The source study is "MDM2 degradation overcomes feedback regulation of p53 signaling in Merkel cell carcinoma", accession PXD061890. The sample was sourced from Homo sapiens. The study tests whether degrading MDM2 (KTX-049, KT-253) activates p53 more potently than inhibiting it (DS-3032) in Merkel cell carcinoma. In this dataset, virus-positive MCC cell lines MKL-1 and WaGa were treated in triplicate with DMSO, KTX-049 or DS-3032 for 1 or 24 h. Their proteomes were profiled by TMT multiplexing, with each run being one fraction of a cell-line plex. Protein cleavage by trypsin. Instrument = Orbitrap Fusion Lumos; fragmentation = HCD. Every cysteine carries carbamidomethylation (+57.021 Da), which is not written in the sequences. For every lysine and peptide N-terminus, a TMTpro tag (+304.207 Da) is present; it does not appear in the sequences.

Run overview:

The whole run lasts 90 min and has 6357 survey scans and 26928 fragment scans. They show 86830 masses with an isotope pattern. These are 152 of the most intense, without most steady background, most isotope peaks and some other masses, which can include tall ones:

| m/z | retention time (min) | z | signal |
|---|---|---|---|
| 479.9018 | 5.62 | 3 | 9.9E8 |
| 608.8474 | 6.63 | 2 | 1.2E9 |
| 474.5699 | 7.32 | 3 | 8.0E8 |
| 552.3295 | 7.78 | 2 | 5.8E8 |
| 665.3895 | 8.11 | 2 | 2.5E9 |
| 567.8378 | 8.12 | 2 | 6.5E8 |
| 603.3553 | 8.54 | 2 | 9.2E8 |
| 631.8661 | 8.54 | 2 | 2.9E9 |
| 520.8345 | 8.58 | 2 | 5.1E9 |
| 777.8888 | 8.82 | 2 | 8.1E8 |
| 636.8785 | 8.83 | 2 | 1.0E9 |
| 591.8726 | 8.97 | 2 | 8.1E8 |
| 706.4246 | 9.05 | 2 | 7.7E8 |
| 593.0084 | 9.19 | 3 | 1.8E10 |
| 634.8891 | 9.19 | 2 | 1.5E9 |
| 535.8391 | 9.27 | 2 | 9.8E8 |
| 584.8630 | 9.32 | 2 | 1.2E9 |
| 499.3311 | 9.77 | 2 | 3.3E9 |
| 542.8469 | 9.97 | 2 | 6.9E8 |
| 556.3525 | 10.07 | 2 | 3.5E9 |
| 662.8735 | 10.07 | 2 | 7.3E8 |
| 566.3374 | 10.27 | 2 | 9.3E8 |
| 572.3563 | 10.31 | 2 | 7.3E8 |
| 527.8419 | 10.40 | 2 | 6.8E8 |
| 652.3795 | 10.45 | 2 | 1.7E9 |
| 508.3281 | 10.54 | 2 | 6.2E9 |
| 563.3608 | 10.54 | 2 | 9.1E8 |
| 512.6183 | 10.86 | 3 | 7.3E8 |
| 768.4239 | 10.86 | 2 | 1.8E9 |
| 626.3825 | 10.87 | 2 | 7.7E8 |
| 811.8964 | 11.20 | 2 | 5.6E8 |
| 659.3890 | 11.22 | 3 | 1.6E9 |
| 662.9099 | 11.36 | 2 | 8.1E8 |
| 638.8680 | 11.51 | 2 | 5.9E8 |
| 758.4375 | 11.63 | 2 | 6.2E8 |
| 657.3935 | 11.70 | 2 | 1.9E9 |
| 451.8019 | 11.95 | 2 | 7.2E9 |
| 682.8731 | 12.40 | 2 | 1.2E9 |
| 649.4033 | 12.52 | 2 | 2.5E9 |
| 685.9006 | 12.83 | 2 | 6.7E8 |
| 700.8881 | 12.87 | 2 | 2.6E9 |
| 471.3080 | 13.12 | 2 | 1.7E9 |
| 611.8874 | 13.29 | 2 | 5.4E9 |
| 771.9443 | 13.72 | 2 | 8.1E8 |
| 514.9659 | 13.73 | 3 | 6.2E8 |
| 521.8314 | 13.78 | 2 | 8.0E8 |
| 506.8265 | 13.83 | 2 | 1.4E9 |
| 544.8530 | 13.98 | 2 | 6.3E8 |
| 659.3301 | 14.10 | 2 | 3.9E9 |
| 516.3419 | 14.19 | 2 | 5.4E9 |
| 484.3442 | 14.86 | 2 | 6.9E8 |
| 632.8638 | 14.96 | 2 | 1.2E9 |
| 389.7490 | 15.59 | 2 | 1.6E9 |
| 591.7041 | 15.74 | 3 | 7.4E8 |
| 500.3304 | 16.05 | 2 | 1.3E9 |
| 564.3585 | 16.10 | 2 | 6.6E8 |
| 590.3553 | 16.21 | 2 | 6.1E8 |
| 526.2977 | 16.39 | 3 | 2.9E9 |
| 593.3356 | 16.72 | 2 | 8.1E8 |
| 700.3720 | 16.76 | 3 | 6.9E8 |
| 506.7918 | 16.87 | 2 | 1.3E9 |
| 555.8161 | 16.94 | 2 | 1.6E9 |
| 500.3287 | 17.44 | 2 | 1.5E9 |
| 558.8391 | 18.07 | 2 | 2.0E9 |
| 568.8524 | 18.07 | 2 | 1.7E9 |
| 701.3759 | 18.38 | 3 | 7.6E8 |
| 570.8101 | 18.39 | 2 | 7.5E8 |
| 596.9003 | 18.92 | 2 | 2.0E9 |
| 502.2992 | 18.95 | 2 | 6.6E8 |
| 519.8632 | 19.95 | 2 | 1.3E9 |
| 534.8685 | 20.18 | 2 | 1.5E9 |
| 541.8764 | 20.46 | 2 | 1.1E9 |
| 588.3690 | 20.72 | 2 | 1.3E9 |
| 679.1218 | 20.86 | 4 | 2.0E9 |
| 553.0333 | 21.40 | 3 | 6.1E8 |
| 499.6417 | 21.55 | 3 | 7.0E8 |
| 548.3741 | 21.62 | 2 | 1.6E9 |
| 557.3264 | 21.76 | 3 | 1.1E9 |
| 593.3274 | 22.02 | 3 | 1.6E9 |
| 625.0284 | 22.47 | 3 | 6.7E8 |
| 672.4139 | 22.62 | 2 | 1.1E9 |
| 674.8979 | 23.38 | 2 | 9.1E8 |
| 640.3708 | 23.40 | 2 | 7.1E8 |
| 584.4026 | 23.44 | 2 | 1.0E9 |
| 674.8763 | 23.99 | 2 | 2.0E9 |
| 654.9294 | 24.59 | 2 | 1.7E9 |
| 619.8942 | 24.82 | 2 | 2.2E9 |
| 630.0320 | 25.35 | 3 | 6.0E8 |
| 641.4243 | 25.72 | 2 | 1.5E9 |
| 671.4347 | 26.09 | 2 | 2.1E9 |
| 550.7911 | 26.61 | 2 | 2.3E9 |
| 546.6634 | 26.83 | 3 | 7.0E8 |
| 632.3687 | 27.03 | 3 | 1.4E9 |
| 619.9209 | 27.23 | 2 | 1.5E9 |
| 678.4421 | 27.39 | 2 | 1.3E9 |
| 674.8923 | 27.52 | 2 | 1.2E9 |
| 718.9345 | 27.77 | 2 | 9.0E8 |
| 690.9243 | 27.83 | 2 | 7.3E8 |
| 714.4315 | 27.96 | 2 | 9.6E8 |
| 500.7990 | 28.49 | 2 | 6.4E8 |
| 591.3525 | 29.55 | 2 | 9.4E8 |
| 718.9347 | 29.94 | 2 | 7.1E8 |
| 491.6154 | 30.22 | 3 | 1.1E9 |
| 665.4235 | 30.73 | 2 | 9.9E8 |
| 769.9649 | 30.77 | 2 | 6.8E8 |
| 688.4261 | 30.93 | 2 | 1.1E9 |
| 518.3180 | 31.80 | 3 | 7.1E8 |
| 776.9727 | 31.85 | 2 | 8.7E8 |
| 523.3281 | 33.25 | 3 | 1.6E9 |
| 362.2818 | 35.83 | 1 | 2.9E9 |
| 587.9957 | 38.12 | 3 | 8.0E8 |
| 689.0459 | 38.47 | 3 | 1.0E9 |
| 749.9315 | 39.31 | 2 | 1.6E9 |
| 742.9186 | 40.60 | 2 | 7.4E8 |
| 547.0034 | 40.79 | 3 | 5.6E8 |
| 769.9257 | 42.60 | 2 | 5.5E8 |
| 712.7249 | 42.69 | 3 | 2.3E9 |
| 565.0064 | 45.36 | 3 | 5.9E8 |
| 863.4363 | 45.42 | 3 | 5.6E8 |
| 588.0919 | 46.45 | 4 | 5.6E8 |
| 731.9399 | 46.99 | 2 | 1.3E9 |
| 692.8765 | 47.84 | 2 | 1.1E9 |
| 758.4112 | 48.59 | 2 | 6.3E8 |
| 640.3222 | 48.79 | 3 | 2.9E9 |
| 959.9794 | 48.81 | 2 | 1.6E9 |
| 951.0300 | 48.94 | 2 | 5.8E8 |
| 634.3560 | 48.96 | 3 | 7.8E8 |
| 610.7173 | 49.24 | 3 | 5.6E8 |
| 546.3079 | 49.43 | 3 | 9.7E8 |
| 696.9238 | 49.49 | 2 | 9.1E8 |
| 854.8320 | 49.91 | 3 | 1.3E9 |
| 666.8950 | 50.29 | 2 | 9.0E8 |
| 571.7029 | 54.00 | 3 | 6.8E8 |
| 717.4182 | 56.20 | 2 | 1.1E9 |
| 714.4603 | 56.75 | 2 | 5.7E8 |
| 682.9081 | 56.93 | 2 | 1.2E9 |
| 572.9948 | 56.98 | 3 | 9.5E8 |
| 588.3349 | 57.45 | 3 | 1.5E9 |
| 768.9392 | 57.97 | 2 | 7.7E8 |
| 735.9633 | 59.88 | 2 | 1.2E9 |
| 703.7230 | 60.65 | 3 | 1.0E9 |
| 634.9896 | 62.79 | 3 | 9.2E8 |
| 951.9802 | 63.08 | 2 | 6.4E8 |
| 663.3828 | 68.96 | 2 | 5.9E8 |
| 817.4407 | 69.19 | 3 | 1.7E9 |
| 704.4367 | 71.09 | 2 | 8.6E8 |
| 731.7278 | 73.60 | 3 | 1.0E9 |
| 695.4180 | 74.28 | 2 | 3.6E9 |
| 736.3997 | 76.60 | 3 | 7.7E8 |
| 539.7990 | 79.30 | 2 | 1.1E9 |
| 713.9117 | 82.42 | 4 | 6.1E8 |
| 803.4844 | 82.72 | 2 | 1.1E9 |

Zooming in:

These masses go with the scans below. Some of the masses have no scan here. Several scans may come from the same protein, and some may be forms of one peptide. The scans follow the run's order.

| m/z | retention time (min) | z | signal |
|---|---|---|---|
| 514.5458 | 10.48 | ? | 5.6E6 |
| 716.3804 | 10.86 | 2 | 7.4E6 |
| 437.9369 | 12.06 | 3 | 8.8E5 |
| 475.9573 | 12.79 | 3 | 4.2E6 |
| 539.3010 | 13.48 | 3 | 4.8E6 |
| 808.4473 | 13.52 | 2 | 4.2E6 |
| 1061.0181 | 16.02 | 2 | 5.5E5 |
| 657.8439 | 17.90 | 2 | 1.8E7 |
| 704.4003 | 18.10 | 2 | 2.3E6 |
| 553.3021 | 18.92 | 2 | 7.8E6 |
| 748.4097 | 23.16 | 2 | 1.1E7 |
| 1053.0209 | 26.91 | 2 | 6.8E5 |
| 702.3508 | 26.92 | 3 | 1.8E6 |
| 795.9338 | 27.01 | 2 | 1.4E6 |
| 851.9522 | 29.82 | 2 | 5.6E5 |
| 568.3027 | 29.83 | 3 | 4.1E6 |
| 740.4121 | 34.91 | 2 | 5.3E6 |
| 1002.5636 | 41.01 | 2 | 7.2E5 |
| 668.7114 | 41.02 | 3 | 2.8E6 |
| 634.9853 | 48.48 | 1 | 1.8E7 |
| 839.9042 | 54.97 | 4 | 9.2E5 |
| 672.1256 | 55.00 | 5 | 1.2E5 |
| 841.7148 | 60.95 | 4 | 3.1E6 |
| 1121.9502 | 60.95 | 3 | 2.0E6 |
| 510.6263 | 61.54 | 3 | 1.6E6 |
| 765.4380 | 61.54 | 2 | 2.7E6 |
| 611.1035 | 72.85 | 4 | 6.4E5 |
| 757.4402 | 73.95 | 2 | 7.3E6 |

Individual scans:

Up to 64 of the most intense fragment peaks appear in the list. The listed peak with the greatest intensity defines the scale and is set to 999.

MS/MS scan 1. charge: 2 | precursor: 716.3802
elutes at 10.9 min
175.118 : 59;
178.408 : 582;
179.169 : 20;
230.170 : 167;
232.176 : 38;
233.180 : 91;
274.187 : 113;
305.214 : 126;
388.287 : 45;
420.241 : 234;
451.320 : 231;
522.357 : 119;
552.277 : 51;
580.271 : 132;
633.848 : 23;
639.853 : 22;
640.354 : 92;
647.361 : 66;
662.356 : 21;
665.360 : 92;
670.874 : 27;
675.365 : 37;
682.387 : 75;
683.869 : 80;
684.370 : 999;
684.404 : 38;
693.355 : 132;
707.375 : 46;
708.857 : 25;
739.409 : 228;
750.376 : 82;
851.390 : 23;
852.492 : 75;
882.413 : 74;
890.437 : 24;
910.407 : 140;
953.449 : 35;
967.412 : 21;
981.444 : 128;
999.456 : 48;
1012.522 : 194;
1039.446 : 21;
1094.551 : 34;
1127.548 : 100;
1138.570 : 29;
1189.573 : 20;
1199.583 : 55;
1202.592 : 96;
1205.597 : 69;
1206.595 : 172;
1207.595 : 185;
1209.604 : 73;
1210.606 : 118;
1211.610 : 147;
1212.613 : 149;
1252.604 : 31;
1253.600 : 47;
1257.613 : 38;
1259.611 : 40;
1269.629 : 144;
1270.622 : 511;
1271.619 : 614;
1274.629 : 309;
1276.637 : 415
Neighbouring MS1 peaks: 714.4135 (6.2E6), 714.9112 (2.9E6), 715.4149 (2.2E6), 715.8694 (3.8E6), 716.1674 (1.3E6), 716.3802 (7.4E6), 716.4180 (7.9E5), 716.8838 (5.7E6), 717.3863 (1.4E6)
Fragment assignments: 451.32 y1, 522.36 y2, 682.39 y3, 739.41 y4, 852.49 y5, 1012.52 y6, 420.24 b1, 580.27 b2, 693.36 b3, 750.38 b4, 910.41 b5, 981.44 b6, 552.28 a2, 665.36 a3, 882.41 a5, 953.45 a6, 707.38 precursor-H2O²⁺, 305.21 tag ion
Candidate: DCLGCAK
Confidence: 99%
Not ruled out: none in contention

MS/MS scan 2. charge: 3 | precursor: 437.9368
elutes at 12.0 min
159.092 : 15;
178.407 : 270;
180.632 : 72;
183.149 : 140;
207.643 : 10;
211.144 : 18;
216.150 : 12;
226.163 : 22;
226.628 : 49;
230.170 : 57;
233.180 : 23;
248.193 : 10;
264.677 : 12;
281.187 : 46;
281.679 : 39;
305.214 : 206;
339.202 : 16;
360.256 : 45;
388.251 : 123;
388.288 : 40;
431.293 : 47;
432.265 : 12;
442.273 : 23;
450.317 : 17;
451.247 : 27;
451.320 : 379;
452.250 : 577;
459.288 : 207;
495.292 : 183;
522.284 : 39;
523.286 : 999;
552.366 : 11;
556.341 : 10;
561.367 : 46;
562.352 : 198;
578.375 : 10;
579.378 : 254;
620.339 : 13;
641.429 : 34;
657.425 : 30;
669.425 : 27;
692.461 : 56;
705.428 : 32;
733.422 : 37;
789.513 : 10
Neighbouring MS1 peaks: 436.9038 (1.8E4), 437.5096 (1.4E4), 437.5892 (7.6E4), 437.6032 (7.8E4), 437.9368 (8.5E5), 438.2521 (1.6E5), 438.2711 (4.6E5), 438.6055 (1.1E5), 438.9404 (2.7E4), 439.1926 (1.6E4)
Fragment assignments: 451.32 y1, 226.16 y1²⁺, 579.38 y3, 692.46 y4, 789.51 y5, 523.29 b2, 620.34 b3, 733.42 b4, 561.37 y3-H2O, 562.35 y3-NH3, 281.68 y3-NH3²⁺, 459.29 b2-CH4SO, 556.34 b3-CH4SO, 669.43 b4-CH4SO, 495.29 a2, 705.43 a4, 183.15 internal PI-CO, 211.14 internal PI, 339.20 internal PIGA, 305.21 tag ion
Candidate: AM(+15.99)PIGAK
Confidence: 50%
Not ruled out: none of these, probability 50%

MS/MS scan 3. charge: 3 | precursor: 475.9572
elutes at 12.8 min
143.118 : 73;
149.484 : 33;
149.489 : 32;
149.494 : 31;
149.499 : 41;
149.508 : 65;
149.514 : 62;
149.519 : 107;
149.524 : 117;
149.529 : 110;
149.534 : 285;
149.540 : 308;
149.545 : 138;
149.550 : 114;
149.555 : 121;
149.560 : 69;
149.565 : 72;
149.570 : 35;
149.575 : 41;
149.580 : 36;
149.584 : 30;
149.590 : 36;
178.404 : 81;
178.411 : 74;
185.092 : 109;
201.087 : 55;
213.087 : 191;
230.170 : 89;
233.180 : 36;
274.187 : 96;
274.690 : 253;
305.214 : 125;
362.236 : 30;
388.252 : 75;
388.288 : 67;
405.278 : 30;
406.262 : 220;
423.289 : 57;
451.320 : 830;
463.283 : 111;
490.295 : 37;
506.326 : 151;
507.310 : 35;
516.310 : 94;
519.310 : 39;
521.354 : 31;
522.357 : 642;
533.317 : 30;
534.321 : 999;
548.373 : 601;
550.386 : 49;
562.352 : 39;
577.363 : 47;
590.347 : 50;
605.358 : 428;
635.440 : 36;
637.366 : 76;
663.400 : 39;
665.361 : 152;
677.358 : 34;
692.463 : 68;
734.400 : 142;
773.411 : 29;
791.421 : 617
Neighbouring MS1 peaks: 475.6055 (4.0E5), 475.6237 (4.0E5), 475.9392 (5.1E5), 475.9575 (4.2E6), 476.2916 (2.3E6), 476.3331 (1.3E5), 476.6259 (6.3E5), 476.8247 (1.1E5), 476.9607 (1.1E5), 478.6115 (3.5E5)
Fragment assignments: 451.32 y1, 522.36 y2, 635.44 y3, 692.46 y4, 406.26 b1, 463.28 b2, 534.32 b3, 605.36 b4, 734.40 b5, 791.42 b6, 516.31 b3-H2O, 773.41 b6-H2O, 506.33 a3, 577.36 a4, 201.09 internal AE, 305.21 tag ion
Candidate: TGAAEGLAK
Confidence: 99%
Not ruled out: none in contention

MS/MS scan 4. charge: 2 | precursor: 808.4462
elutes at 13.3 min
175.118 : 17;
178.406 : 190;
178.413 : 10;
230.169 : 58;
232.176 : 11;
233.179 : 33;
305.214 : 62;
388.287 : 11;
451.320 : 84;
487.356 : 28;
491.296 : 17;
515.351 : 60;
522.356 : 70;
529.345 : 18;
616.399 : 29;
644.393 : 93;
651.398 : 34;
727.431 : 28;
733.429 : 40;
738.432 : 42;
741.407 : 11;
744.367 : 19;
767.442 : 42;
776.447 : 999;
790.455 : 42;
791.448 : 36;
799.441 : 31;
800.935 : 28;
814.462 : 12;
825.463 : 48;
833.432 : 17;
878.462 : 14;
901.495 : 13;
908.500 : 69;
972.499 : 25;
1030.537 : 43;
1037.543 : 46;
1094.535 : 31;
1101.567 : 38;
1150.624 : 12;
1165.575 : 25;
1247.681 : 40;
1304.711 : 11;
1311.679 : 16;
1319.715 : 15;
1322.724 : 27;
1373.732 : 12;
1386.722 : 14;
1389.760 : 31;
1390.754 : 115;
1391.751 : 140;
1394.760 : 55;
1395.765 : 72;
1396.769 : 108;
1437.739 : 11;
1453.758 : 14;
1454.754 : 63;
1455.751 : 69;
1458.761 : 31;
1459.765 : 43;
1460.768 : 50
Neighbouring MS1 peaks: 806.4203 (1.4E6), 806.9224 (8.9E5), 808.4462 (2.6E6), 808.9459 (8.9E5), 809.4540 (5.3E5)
Fragment assignments: 451.32 y1, 522.36 y2, 651.40 y3, 738.43 y4, 825.46 y5, 972.50 y6, 515.35 b2, 644.39 b3, 878.46 b5, 1094.54 b7, 1165.58 b8, 908.50 y6-CH4SO, 1037.54 y7-CH4SO, 1150.62 y8-CH4SO, 727.43 b4-CH4SO, 814.46 b5-CH4SO, 901.50 b6-CH4SO, 1030.54 b7-CH4SO, 1101.57 b8-CH4SO, 487.36 a2, 616.40 a3, 776.45 precursor-CH4SO²⁺, 799.44 precursor-H2O²⁺, 305.21 tag ion
Candidate: PLEM(+15.99)SSEAK
Confidence: 99%
Not ruled out: none in contention

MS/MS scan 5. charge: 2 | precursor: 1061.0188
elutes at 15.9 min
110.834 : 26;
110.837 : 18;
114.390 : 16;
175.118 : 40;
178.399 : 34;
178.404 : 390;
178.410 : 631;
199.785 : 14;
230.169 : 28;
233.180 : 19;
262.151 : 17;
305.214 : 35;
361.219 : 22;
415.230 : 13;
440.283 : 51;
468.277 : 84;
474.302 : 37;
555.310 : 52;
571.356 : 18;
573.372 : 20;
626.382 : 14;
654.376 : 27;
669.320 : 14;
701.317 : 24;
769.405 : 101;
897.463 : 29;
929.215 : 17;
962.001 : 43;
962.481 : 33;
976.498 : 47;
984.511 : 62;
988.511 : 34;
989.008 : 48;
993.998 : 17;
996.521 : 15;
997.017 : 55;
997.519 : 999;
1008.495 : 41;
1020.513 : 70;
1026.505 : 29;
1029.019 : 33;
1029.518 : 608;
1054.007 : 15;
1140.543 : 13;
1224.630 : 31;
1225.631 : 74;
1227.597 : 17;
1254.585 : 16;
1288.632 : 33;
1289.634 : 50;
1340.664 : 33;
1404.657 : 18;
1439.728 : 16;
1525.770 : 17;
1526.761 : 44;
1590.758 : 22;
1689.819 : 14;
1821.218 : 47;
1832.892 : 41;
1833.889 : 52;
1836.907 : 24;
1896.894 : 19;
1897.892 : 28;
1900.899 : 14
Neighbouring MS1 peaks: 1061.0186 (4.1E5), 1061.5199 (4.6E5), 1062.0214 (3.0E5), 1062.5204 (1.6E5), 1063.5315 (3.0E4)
Fragment assignments: 175.12 y1, 262.15 y2, 361.22 y3, 474.30 y4, 573.37 y5, 468.28 b1, 555.31 b2, 654.38 b3, 769.41 b4, 897.46 b5, 1026.51 b6, 1140.54 b7, 1254.59 b8, 1288.63 y11-CH4SO, 1008.50 b6-H2O, 440.28 a1, 626.38 a3, 1029.02 precursor-CH4SO²⁺, 305.21 tag ion, 1289.63 y11-CH4SO 13C
Candidate: YSVDQENNM(+15.99)M(+15.99)VLVSR
Confidence: 90%
Not ruled out: none in contention

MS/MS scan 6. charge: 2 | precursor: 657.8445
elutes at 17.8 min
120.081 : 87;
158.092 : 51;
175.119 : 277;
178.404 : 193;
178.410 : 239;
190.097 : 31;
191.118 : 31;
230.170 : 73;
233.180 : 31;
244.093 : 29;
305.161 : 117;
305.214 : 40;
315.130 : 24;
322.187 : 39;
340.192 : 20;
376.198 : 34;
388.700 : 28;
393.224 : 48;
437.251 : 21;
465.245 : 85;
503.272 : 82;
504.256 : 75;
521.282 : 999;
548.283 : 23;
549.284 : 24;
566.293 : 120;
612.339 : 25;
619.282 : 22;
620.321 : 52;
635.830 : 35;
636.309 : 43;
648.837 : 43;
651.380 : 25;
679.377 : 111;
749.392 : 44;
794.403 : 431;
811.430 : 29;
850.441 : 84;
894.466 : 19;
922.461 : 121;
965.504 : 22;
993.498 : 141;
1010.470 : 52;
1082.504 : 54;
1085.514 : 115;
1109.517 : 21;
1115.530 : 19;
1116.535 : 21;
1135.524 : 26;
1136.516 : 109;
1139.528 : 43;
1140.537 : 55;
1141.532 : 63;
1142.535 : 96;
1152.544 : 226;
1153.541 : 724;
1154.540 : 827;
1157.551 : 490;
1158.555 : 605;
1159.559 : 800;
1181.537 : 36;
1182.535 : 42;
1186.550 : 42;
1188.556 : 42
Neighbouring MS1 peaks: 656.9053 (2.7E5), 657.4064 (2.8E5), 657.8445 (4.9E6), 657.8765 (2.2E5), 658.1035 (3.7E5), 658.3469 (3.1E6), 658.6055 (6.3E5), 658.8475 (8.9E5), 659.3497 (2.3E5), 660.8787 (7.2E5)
Fragment assignments: 175.12 y1, 322.19 y2, 393.22 y3, 521.28 y4, 636.31 y5, 749.39 y6, 850.44 y7, 465.25 b1, 566.29 b2, 679.38 b3, 794.40 b4, 922.46 b5, 993.50 b6, 158.09 y1-NH3, 305.16 y2-NH3, 376.20 y3-NH3, 503.27 y4-H2O, 504.26 y4-NH3, 619.28 y5-NH3, 548.28 b2-H2O, 437.25 a1, 651.38 a3, 894.47 a5, 965.50 a6, 648.84 precursor-H2O²⁺, 315.13 internal DQA, 120.08 Imm-F, 305.21 tag ion
Candidate: CTLDQAFR
Confidence: 99%
Not ruled out: none in contention

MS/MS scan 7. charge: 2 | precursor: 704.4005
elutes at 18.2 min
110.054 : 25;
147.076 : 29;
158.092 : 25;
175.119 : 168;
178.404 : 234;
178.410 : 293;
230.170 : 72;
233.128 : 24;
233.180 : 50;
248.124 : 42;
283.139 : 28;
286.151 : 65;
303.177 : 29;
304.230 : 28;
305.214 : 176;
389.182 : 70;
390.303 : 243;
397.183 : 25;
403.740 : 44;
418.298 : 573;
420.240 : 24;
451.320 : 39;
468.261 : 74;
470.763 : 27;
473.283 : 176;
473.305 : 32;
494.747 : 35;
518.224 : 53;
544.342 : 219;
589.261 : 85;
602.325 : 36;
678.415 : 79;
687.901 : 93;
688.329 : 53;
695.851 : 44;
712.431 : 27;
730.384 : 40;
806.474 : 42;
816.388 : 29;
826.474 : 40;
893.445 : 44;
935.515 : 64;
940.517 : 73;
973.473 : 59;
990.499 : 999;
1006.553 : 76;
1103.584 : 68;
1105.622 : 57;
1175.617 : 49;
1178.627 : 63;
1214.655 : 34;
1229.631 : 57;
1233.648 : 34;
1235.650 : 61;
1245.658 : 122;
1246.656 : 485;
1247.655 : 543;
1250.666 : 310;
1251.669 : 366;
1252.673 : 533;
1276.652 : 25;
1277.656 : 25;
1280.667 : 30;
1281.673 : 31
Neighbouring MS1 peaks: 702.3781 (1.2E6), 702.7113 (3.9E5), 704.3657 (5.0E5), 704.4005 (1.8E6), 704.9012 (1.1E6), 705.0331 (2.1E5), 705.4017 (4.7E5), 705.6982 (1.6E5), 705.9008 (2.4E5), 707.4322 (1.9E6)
Fragment assignments: 175.12 y1, 303.18 y2, 473.28 y4, 602.33 y5, 730.38 y6, 893.45 y7, 990.50 y8, 418.30 b1, 678.42 b3, 806.47 b4, 935.52 b5, 1006.55 b6, 1105.62 b7, 158.09 y1-NH3, 286.15 y2-NH3, 973.47 y8-NH3, 390.30 a1, 389.18 internal PYQ, 518.22 internal PYQE, 589.26 internal PYQEA, 688.33 internal PYQEAV, 305.21 tag ion
Candidate: LPYQEAVQR
Confidence: 99%
Not ruled out: none in contention

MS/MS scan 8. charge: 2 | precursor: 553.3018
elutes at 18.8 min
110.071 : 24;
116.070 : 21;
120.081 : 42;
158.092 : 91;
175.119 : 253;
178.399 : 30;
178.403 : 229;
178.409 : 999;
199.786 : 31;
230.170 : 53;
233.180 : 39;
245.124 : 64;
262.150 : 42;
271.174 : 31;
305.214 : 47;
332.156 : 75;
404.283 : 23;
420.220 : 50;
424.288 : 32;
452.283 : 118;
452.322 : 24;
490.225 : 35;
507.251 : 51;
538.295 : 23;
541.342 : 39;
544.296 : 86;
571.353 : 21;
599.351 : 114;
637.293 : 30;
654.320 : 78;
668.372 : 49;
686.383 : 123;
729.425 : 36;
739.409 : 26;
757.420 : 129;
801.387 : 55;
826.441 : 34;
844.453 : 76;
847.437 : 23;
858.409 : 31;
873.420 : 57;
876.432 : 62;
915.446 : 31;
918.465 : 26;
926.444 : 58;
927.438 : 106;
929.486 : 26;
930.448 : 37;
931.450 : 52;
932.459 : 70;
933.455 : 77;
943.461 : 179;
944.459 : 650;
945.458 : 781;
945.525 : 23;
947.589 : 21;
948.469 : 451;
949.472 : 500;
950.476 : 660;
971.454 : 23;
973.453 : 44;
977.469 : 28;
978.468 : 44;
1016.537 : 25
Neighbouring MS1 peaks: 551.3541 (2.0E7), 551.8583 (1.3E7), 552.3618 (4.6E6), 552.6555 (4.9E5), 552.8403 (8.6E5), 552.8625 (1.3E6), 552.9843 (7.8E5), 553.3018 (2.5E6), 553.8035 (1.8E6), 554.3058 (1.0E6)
Fragment assignments: 175.12 y1, 262.15 y2, 420.22 y4, 507.25 y5, 654.32 y6, 452.28 b1, 599.35 b2, 686.38 b3, 757.42 b4, 844.45 b5, 158.09 y1-NH3, 245.12 y2-NH3, 332.16 y3-NH3, 490.23 y5-NH3, 637.29 y6-NH3, 668.37 b3-H2O, 739.41 b4-H2O, 826.44 b5-H2O, 424.29 a1, 571.35 a2, 729.43 a4, 544.30 precursor-H2O²⁺, 120.08 Imm-F, 305.21 tag ion
Candidate: FFSASSR
Confidence: 99%
Not ruled out: none in contention

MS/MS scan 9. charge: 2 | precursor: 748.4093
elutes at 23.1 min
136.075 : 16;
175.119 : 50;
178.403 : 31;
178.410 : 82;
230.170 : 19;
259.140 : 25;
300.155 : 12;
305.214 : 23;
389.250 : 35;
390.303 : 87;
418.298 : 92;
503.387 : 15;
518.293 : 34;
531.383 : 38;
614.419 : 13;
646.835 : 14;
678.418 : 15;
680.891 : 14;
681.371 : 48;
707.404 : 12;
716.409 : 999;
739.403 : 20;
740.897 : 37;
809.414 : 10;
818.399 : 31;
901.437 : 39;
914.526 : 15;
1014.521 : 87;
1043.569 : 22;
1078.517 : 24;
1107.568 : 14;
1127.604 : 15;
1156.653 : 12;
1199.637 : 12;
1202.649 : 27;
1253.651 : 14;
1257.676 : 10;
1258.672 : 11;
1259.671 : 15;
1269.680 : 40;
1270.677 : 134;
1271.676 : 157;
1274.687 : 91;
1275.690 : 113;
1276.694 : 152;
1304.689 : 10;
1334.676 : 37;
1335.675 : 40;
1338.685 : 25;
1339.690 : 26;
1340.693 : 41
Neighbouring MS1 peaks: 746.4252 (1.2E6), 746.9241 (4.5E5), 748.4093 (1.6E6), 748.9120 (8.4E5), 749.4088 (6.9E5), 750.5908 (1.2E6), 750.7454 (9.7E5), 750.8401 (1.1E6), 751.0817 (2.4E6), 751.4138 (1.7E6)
Fragment assignments: 175.12 y1, 389.25 y3, 518.29 y4, 818.40 y7, 1078.52 y9, 418.30 b1, 531.38 b2, 678.42 b3, 1107.57 b7, 259.14 y2-NH3, 901.44 y8-CH4SO, 1014.52 y9-CH4SO, 614.42 b3-CH4SO, 914.53 b6-CH4SO, 1043.57 b7-CH4SO, 1156.65 b8-CH4SO, 1202.65 b8-H2O, 390.30 a1, 503.39 a2, 716.41 precursor-CH4SO²⁺, 739.40 precursor-H2O²⁺, 305.21 tag ion
Candidate: ILM(+15.99)GNEELTR
Confidence: 99%
Not ruled out: none in contention

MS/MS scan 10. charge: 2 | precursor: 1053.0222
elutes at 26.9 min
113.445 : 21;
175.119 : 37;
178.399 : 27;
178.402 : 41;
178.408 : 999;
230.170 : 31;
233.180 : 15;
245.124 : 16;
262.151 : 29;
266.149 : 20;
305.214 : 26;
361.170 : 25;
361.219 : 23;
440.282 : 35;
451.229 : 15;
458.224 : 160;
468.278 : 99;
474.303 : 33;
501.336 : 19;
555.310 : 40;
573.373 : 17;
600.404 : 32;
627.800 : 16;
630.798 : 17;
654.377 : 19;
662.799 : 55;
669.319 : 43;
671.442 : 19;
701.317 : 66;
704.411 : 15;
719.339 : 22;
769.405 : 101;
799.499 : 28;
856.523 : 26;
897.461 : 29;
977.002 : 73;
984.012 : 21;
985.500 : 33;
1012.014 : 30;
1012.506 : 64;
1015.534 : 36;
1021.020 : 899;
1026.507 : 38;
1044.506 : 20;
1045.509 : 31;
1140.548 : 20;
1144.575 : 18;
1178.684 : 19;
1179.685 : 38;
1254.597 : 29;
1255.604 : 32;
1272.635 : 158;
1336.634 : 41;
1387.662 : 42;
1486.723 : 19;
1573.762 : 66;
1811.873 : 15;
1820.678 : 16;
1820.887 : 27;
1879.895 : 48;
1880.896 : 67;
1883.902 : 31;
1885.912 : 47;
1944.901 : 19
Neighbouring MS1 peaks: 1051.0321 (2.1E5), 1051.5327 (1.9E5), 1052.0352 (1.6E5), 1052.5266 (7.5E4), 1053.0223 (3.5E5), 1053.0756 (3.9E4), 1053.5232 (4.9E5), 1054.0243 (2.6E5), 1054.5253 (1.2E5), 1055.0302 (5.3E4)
Against scan 5, the neutral mass is about 15.99 Da lighter. Shared peaks include scan 5's b6, b7, b8, y1, y2, y3, y4 and y5.
Fragment assignments: 175.12 y1, 262.15 y2, 361.22 y3, 474.30 y4, 573.37 y5, 704.41 y6, 1336.63 y11, 468.28 b1, 555.31 b2, 654.38 b3, 769.41 b4, 897.46 b5, 1026.51 b6, 1140.55 b7, 1254.60 b8, 245.12 y2-NH3, 1015.53 y9-CH4SO, 1144.58 y10-CH4SO, 1272.64 y11-CH4SO, 1387.66 y12-CH4SO, 1486.72 y13-CH4SO, 1573.76 y14-CH4SO, 440.28 a1, 1021.02 precursor-CH4SO²⁺, 1044.51 precursor-NH3²⁺, 305.21 tag ion, 1255.60 b8 13C
Candidate: YSVDQENNM(+15.99)MVLVSR
Confidence: 99%
Not ruled out: none in contention

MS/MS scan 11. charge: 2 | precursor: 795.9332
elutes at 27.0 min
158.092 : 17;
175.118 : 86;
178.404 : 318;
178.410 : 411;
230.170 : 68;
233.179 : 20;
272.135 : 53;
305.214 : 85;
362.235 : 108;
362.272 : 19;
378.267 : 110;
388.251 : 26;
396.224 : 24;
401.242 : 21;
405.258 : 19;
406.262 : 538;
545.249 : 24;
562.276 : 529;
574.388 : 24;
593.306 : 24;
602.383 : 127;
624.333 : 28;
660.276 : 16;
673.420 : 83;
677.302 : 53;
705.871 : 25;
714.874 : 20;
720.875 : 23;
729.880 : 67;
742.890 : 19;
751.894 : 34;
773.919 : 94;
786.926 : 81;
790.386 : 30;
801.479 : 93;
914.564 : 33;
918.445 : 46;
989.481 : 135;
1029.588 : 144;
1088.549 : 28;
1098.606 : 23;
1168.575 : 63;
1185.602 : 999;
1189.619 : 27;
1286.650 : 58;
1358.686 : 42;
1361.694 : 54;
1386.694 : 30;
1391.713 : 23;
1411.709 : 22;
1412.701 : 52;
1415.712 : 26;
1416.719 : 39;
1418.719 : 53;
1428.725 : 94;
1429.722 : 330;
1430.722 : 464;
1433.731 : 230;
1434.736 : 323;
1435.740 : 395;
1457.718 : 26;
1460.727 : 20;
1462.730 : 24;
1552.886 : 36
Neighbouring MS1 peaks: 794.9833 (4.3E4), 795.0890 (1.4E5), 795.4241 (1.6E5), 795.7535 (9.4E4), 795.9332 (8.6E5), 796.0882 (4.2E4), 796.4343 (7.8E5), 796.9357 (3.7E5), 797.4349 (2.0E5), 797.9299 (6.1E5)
Fragment assignments: 175.12 y1, 562.28 y4, 677.30 y5, 790.39 y6, 918.45 y7, 989.48 y8, 1088.55 y9, 1185.60 y10, 593.31 y10²⁺, 406.26 b1, 602.38 b3, 673.42 b4, 801.48 b5, 914.56 b6, 1029.59 b7, 1189.62 b8, 158.09 y1-NH3, 272.14 y2-NH3, 545.25 y4-NH3, 660.28 y5-NH3, 1168.58 y10-NH3, 378.27 a1, 574.39 a3, 786.93 precursor-H2O²⁺, 396.22 internal PVAQ, 624.33 internal PVAQLD, 305.21 tag ion
Candidate: TPVAQLDCLNR
Confidence: 99%
Not ruled out: none in contention

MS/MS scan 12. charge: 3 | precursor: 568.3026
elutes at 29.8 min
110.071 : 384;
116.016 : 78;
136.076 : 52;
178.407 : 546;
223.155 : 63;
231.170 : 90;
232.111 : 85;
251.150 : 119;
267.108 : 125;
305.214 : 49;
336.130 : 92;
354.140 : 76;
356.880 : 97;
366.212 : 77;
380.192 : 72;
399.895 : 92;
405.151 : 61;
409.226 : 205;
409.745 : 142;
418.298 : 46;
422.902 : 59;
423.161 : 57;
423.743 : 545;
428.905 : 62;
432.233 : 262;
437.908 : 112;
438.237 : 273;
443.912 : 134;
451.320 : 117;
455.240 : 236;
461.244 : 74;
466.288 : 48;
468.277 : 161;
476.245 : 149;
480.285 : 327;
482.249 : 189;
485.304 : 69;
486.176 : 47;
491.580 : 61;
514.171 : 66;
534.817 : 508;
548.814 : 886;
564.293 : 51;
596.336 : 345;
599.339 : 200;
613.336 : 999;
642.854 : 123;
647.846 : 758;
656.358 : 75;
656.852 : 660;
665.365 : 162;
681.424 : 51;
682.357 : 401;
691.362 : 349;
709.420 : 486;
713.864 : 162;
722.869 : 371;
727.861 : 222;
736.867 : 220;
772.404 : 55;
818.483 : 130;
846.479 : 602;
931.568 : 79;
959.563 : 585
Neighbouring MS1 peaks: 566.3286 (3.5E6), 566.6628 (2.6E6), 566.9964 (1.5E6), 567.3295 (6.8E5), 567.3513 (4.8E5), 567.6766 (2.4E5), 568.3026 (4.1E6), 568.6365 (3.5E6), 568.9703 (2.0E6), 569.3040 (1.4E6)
Fragment assignments: 231.17 y2, 468.28 b1, 596.34 b2, 709.42 b3, 846.48 b4, 423.74 b4²⁺, 959.56 b5, 480.29 b5²⁺, 548.81 b6²⁺, 613.34 b7²⁺, 656.85 b8²⁺, 736.87 b9²⁺, 647.85 b8-H2O²⁺, 727.86 b9-H2O²⁺, 681.42 a3, 818.48 a4, 931.57 a5, 223.16 internal LH-CO, 251.15 internal LH, 267.11 internal HE, 336.13 internal HES-H2O, 354.14 internal HES, 380.19 internal LHE, 514.17 internal HESC, 110.07 Imm-H, 136.08 Imm-Y, 305.21 tag ion
Candidate: YQLHLHESCVL
Confidence: 99%
Not ruled out: none in contention

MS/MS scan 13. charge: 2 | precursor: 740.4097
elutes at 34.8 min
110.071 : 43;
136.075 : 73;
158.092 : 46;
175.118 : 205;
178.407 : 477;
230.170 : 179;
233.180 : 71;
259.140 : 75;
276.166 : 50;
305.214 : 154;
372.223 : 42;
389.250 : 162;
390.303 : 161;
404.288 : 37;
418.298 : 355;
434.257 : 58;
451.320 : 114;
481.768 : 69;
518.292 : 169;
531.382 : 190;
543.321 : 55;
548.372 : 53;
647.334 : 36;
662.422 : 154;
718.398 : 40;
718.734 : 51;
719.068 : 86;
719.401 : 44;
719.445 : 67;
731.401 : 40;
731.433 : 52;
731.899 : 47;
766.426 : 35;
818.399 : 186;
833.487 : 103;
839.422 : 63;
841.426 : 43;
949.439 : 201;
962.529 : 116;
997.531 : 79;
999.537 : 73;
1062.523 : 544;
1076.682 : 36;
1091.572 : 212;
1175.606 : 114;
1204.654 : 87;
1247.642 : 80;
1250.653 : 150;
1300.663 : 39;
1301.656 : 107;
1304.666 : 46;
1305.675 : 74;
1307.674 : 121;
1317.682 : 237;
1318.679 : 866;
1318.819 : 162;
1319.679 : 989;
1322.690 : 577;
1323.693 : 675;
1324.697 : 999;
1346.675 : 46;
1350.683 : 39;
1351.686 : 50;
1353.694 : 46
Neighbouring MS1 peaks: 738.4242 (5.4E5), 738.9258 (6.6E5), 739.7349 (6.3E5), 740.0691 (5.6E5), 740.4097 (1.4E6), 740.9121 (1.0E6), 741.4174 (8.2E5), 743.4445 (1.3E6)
Relative to scan 9, the neutral mass is about 16.00 Da lighter. Recurring here: that scan's b1, b2, y1, y3, y4 and y7. Moved by the same mass: scan 9's b3 to 662.42, b7 to 1091.57, y9 to 1062.52.
Fragment assignments: 175.12 y1, 276.17 y2, 389.25 y3, 518.29 y4, 647.33 y5, 818.40 y7, 949.44 y8, 1062.52 y9, 418.30 b1, 531.38 b2, 662.42 b3, 719.45 b4, 833.49 b5, 962.53 b6, 1091.57 b7, 1204.65 b8, 158.09 y1-NH3, 259.14 y2-NH3, 372.22 y3-NH3, 390.30 a1, 731.40 precursor-H2O²⁺, 731.90 precursor-NH3²⁺, 305.21 tag ion
Candidate: ILMGNEELTR
Confidence: 99%
Not ruled out: none in contention

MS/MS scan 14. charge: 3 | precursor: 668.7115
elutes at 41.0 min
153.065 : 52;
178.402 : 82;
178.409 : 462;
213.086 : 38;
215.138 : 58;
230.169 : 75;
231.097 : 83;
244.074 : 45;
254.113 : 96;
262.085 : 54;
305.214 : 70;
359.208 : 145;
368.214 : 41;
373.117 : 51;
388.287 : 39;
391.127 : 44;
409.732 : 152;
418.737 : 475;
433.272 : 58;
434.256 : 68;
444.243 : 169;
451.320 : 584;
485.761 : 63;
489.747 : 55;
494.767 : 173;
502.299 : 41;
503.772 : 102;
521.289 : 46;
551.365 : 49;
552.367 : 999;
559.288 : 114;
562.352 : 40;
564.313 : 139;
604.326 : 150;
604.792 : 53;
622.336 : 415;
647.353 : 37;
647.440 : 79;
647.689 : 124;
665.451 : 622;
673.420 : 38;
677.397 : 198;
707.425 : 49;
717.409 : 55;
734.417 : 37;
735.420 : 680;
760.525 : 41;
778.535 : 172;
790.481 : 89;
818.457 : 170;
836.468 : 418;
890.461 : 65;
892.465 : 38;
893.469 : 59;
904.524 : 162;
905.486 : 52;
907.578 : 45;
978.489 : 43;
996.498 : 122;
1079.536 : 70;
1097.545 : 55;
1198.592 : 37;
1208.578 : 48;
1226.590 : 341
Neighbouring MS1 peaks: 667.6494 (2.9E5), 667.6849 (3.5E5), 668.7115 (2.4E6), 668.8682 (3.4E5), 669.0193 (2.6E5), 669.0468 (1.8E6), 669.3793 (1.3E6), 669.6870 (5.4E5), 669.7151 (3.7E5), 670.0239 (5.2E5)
Fragment assignments: 451.32 y1, 552.37 y2, 665.45 y3, 778.54 y4, 907.58 y5, 434.26 b1, 521.29 b2, 622.34 b3, 735.42 b4, 836.47 b5, 996.50 b6, 1097.55 b7, 1226.59 b8, 647.44 y3-H2O, 760.53 y4-H2O, 604.33 b3-H2O, 717.41 b4-H2O, 818.46 b5-H2O, 978.49 b6-H2O, 1079.54 b7-H2O, 1208.58 b8-H2O, 707.43 a4, 1198.59 a8, 213.09 internal TE-H2O, 215.14 internal TL, 231.10 internal TE, 244.07 internal TC-H2O, 262.09 internal TC, 373.12 internal CTE-H2O, 391.13 internal CTE, 305.21 tag ion
Candidate: ESTLTCTEILTK
Confidence: 99%
Not ruled out: none in contention

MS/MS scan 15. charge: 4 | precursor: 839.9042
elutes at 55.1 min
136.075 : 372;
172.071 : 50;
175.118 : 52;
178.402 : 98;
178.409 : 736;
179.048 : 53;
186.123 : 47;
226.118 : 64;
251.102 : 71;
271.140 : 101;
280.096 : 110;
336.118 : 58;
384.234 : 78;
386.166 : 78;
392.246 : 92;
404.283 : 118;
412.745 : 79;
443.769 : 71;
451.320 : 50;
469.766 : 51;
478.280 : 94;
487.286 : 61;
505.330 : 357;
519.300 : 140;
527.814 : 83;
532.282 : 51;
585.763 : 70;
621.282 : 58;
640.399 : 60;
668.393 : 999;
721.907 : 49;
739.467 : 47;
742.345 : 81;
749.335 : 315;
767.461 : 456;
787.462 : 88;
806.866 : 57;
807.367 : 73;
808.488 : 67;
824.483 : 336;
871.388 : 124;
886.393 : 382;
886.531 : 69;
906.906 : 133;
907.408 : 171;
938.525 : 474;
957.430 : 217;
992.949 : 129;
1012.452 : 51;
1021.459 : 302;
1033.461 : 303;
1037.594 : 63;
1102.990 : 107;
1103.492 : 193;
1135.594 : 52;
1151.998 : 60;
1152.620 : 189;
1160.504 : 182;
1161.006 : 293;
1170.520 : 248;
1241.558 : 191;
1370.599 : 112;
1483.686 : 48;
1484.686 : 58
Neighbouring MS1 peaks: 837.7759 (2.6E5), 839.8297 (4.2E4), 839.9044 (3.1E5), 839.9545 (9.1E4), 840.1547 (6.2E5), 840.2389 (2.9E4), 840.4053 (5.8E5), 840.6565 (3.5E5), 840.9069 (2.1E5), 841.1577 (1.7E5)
Fragment assignments: 175.12 y1, 532.28 y5, 749.34 y7, 886.39 y8, 1033.46 y9, 1170.52 y10, 585.76 y10²⁺, 1241.56 y11, 621.28 y11²⁺, 1370.60 y12, 1483.69 y13, 742.35 y13²⁺, 806.87 y14²⁺, 871.39 y15²⁺, 906.91 y16²⁺, 957.43 y17²⁺, 992.95 y18²⁺, 1021.46 y19²⁺, 1102.99 y20²⁺, 1160.50 y21²⁺, 392.25 b1, 505.33 b2, 668.39 b3, 767.46 b4, 824.48 b5, 938.53 b6, 1037.59 b7, 1152.62 b8, 1012.45 y19-H2O²⁺, 1152.00 y21-NH3²⁺, 1135.59 b8-NH3, 640.40 a3, 739.47 a4, 172.07 internal GN, 271.14 internal VGN, 336.12 internal DYG, 386.17 internal GNVD, 136.08 Imm-Y, 807.37 y14²⁺ 13C, 907.41 y16²⁺ 13C, 1103.49 y20²⁺ 13C, 1161.01 y21²⁺ 13C, 1484.69 y13 13C
Candidate: SIYVGNVDYGATAEELEAHFHGCGSVNR
Confidence: 99%
Not ruled out: none in contention

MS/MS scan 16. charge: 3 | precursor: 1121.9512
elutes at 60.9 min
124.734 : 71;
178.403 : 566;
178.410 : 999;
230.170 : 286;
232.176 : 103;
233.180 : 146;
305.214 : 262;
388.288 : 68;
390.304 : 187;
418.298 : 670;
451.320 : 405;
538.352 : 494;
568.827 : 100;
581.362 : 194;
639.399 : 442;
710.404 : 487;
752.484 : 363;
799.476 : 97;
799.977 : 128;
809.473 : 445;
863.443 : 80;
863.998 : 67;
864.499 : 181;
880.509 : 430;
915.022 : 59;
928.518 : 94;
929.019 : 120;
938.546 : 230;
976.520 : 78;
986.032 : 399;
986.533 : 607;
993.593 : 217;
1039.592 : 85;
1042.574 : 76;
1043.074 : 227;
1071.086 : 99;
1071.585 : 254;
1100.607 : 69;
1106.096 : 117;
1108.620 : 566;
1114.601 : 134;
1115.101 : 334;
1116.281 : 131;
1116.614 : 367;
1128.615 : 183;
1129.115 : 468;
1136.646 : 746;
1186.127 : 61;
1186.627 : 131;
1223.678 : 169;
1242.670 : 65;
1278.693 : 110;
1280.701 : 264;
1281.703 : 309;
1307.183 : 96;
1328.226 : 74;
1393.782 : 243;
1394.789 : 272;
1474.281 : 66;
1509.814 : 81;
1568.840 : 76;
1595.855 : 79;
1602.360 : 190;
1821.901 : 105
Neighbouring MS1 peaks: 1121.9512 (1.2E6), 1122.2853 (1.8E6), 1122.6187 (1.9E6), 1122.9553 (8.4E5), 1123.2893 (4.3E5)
Fragment assignments: 451.32 y1, 538.35 y2, 639.40 y3, 752.48 y4, 938.55 y6, 1039.59 y7, 1136.65 y8, 568.83 y8²⁺, 1223.68 y9, 1280.70 y10, 1393.78 y11, 1128.62 y16²⁺, 1186.13 y17²⁺, 1242.67 y18²⁺, 418.30 b1, 581.36 b2, 710.40 b3, 809.47 b4, 880.51 b5, 993.59 b6, 1108.62 b7, 799.48 b9²⁺, 864.00 b10²⁺, 928.52 b11²⁺, 986.03 b12²⁺, 1042.57 b13²⁺, 1071.09 b14²⁺, 1114.60 b15²⁺, 864.50 y5-NH3, 1106.10 b15-NH3²⁺, 390.30 a1, 1116.28 precursor-NH3³⁺, 305.21 tag ion, 799.98 b9²⁺ 13C, 929.02 b11²⁺ 13C, 986.53 b12²⁺ 13C, 1115.10 b15²⁺ 13C, 1116.61 precursor-NH3³⁺ 13C, 1129.12 y16²⁺ 13C, 1186.63 y17²⁺ 13C, 1281.70 y10 13C, 1394.79 y11 13C
Candidate: LYEVAIDGKEEDLGSPTGELTSK
Confidence: 99%
Not ruled out: none in contention

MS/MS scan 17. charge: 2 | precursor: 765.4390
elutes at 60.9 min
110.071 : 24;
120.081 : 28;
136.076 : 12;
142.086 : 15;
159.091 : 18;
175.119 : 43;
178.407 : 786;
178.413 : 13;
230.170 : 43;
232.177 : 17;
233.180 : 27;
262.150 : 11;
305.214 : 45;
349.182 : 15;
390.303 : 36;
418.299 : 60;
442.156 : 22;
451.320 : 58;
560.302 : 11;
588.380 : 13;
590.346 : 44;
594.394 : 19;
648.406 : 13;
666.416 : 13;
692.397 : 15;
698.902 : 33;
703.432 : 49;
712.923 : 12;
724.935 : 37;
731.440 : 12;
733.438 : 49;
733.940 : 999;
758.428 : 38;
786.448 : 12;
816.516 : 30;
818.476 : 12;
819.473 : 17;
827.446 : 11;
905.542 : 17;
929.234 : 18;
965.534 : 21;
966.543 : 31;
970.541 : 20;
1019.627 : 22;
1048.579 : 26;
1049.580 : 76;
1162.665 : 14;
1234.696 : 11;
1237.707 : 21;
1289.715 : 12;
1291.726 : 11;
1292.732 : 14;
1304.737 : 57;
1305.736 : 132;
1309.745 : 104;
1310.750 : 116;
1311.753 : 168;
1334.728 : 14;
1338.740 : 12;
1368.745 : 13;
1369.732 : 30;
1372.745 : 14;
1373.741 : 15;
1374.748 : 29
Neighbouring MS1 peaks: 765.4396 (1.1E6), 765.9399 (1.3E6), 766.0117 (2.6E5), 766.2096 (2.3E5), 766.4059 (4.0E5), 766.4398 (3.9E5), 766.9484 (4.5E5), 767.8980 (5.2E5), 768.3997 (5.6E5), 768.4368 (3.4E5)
Fragment assignments: 175.12 y1, 262.15 y2, 349.18 y3, 731.44 y7, 818.48 y8, 965.53 y9, 418.30 b1, 1048.58 y10-CH4SO, 648.41 b3-CH4SO, 905.54 b6-CH4SO, 390.30 a1, 733.44 precursor-CH4SO²⁺, 120.08 Imm-F, 305.21 tag ion
Candidate: LM(+15.99)FSGLLVSSR
Confidence: 90%
Not ruled out: none in contention

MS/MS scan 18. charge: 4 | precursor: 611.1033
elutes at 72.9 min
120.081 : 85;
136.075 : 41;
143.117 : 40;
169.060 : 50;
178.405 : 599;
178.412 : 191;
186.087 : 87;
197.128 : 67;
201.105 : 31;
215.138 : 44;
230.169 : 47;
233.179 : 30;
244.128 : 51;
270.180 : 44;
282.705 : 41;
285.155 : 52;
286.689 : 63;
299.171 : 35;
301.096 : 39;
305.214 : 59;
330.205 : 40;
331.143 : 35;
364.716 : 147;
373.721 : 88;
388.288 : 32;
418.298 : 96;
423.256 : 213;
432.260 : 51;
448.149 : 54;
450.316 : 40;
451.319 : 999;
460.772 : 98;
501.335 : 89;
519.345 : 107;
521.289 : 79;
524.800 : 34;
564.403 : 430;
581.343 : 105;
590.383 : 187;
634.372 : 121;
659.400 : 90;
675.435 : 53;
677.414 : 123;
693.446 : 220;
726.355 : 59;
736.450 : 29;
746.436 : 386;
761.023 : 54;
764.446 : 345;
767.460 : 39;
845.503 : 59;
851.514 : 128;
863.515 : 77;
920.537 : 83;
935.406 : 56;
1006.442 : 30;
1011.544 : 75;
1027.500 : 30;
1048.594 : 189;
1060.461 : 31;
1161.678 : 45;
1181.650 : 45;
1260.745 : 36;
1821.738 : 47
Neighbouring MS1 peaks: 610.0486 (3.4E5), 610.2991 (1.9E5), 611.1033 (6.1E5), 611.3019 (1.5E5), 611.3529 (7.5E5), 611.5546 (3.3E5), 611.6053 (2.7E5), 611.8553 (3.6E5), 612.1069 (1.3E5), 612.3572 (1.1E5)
Fragment assignments: 451.32 y1, 564.40 y2, 282.71 y2²⁺, 693.45 y3, 851.51 y5, 1011.54 y6, 1181.65 y8, 418.30 b1, 519.35 b2, 590.38 b3, 677.41 b4, 764.45 b5, 863.52 b6, 920.54 b7, 1048.59 b8, 1161.68 b9, 1260.75 b10, 675.44 y3-H2O, 501.34 b2-H2O, 659.40 b4-H2O, 746.44 b5-H2O, 845.50 b6-H2O, 736.45 a5, 186.09 internal GQ, 244.13 internal SVG, 270.18 internal IVG, 285.16 internal VGQ, 299.17 internal GQI, 331.14 internal GLC, 448.15 internal CSAE, 305.21 tag ion
Candidate: LTASSVGQIVGLCSAEIK
Confidence: 99%
Not ruled out: none in contention

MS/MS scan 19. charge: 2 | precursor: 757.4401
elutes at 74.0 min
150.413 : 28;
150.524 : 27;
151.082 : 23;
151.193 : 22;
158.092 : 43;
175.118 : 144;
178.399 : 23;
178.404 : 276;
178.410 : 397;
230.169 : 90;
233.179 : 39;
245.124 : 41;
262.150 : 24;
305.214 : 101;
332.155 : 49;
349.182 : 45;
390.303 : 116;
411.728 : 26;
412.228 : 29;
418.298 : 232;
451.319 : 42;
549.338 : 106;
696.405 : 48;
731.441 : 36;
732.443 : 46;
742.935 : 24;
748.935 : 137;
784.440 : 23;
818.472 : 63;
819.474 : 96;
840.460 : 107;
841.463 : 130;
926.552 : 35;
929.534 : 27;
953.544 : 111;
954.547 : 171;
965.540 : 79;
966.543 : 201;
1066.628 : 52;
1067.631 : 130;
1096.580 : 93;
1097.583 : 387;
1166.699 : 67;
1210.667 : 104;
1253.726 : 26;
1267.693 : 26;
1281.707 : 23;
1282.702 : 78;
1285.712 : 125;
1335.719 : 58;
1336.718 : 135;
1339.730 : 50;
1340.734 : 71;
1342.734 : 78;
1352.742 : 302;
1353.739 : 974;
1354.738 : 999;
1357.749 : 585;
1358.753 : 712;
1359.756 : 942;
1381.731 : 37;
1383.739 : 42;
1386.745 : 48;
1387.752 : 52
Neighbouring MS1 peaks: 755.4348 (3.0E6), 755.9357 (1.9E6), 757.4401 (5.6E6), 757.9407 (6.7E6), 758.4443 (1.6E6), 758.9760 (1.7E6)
Relative to scan 17, this peptide measures about 16.00 Da lighter. Recurring here: that scan's b1, y1, y2, y3, y7, y8 and y9.
Fragment assignments: 175.12 y1, 262.15 y2, 349.18 y3, 731.44 y7, 818.47 y8, 965.54 y9, 1096.58 y10, 418.30 b1, 549.34 b2, 696.41 b3, 840.46 b5, 953.54 b6, 1066.63 b7, 158.09 y1-NH3, 245.12 y2-NH3, 332.16 y3-NH3, 390.30 a1, 305.21 tag ion
Candidate: LMFSGLLVSSR
Confidence: 99%
Not ruled out: none in contention

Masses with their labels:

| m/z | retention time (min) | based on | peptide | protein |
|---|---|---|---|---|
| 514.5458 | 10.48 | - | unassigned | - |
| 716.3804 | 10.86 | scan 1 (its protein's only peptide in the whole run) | DCLGCAK | DDX49 (rests on one peptide) |
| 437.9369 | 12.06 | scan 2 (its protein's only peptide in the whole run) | AM(+15.99)PIGAK (only a guess) | SLCO2A1, if the peptide is right (rests on one peptide) |
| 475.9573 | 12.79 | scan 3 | TGAAEGLAK | NCAPG |
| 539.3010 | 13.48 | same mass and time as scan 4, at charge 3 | PLEM(+15.99)SSEAK | STARD7 |
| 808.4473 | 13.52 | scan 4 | PLEM(+15.99)SSEAK | STARD7 |
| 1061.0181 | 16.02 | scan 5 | YSVDQENNM(+15.99)M(+15.99)VLVSR | STARD7 |
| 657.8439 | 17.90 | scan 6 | CTLDQAFR | THOC1 |
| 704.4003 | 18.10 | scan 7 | LPYQEAVQR | MAN2C1 |
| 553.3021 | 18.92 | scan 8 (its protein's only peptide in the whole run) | FFSASSR | RABGEF1 (rests on one peptide) |
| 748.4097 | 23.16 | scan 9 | ILM(+15.99)GNEELTR | THOC1 |
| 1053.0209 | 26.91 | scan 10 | YSVDQENNM(+15.99)MVLVSR | STARD7 |
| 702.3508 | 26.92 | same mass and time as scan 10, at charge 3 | YSVDQENNM(+15.99)MVLVSR | STARD7 |
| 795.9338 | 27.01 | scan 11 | TPVAQLDCLNR | TLE2 |
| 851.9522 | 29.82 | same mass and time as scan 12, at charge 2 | YQLHLHESCVL | TLE2 (or a close relative) |
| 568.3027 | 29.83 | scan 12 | YQLHLHESCVL | TLE2 (or a close relative) |
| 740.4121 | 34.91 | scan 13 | ILMGNEELTR | THOC1 |
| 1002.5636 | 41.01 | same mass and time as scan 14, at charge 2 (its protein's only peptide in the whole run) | ESTLTCTEILTK | SUSD1 (rests on one peptide) |
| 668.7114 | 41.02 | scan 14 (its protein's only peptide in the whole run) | ESTLTCTEILTK | SUSD1 (rests on one peptide) |
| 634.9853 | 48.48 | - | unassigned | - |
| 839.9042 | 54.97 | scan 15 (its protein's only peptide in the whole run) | SIYVGNVDYGATAEELEAHFHGCGSVNR | PABPN1 (or a close relative) (rests on one peptide) |
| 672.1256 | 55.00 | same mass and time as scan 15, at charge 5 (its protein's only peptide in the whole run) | SIYVGNVDYGATAEELEAHFHGCGSVNR | PABPN1 (or a close relative) (rests on one peptide) |
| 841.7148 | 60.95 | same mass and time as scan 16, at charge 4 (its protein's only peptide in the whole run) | LYEVAIDGKEEDLGSPTGELTSK | SMG8 (rests on one peptide) |
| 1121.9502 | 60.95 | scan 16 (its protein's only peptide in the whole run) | LYEVAIDGKEEDLGSPTGELTSK | SMG8 (rests on one peptide) |
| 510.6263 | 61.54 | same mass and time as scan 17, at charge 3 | LM(+15.99)FSGLLVSSR | NCAPG |
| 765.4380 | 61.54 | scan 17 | LM(+15.99)FSGLLVSSR | NCAPG |
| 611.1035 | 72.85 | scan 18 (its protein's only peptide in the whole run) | LTASSVGQIVGLCSAEIK | CCDC93 (rests on one peptide) |
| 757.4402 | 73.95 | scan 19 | LMFSGLLVSSR | NCAPG |

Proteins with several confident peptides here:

- Scans 3, 17 and 19: 2 peptides of Condensin complex subunit 3 (NCAPG, Q9BPX3). These scans cover residues 709-728 of its 1015 residues.
- Scans 4, 5 and 10: 2 peptides of StAR-related lipid transfer protein 7, mitochondrial (STARD7, Q9NQZ5). These scans cover residues 234-248 and 340-348 of its 370 residues.
- Scans 6, 9 and 13: 2 peptides of THO complex subunit 1 (THOC1, Q96FV9). These scans cover residues 49-56 and 431-440 of its 657 residues.
- Scans 11 and 12: 2 peptides of Transducin-like enhancer protein 2 (TLE2, Q04725). These scans cover residues 492-502 and 665-675 of its 743 residues. 1 of the peptides could also come from a close relative.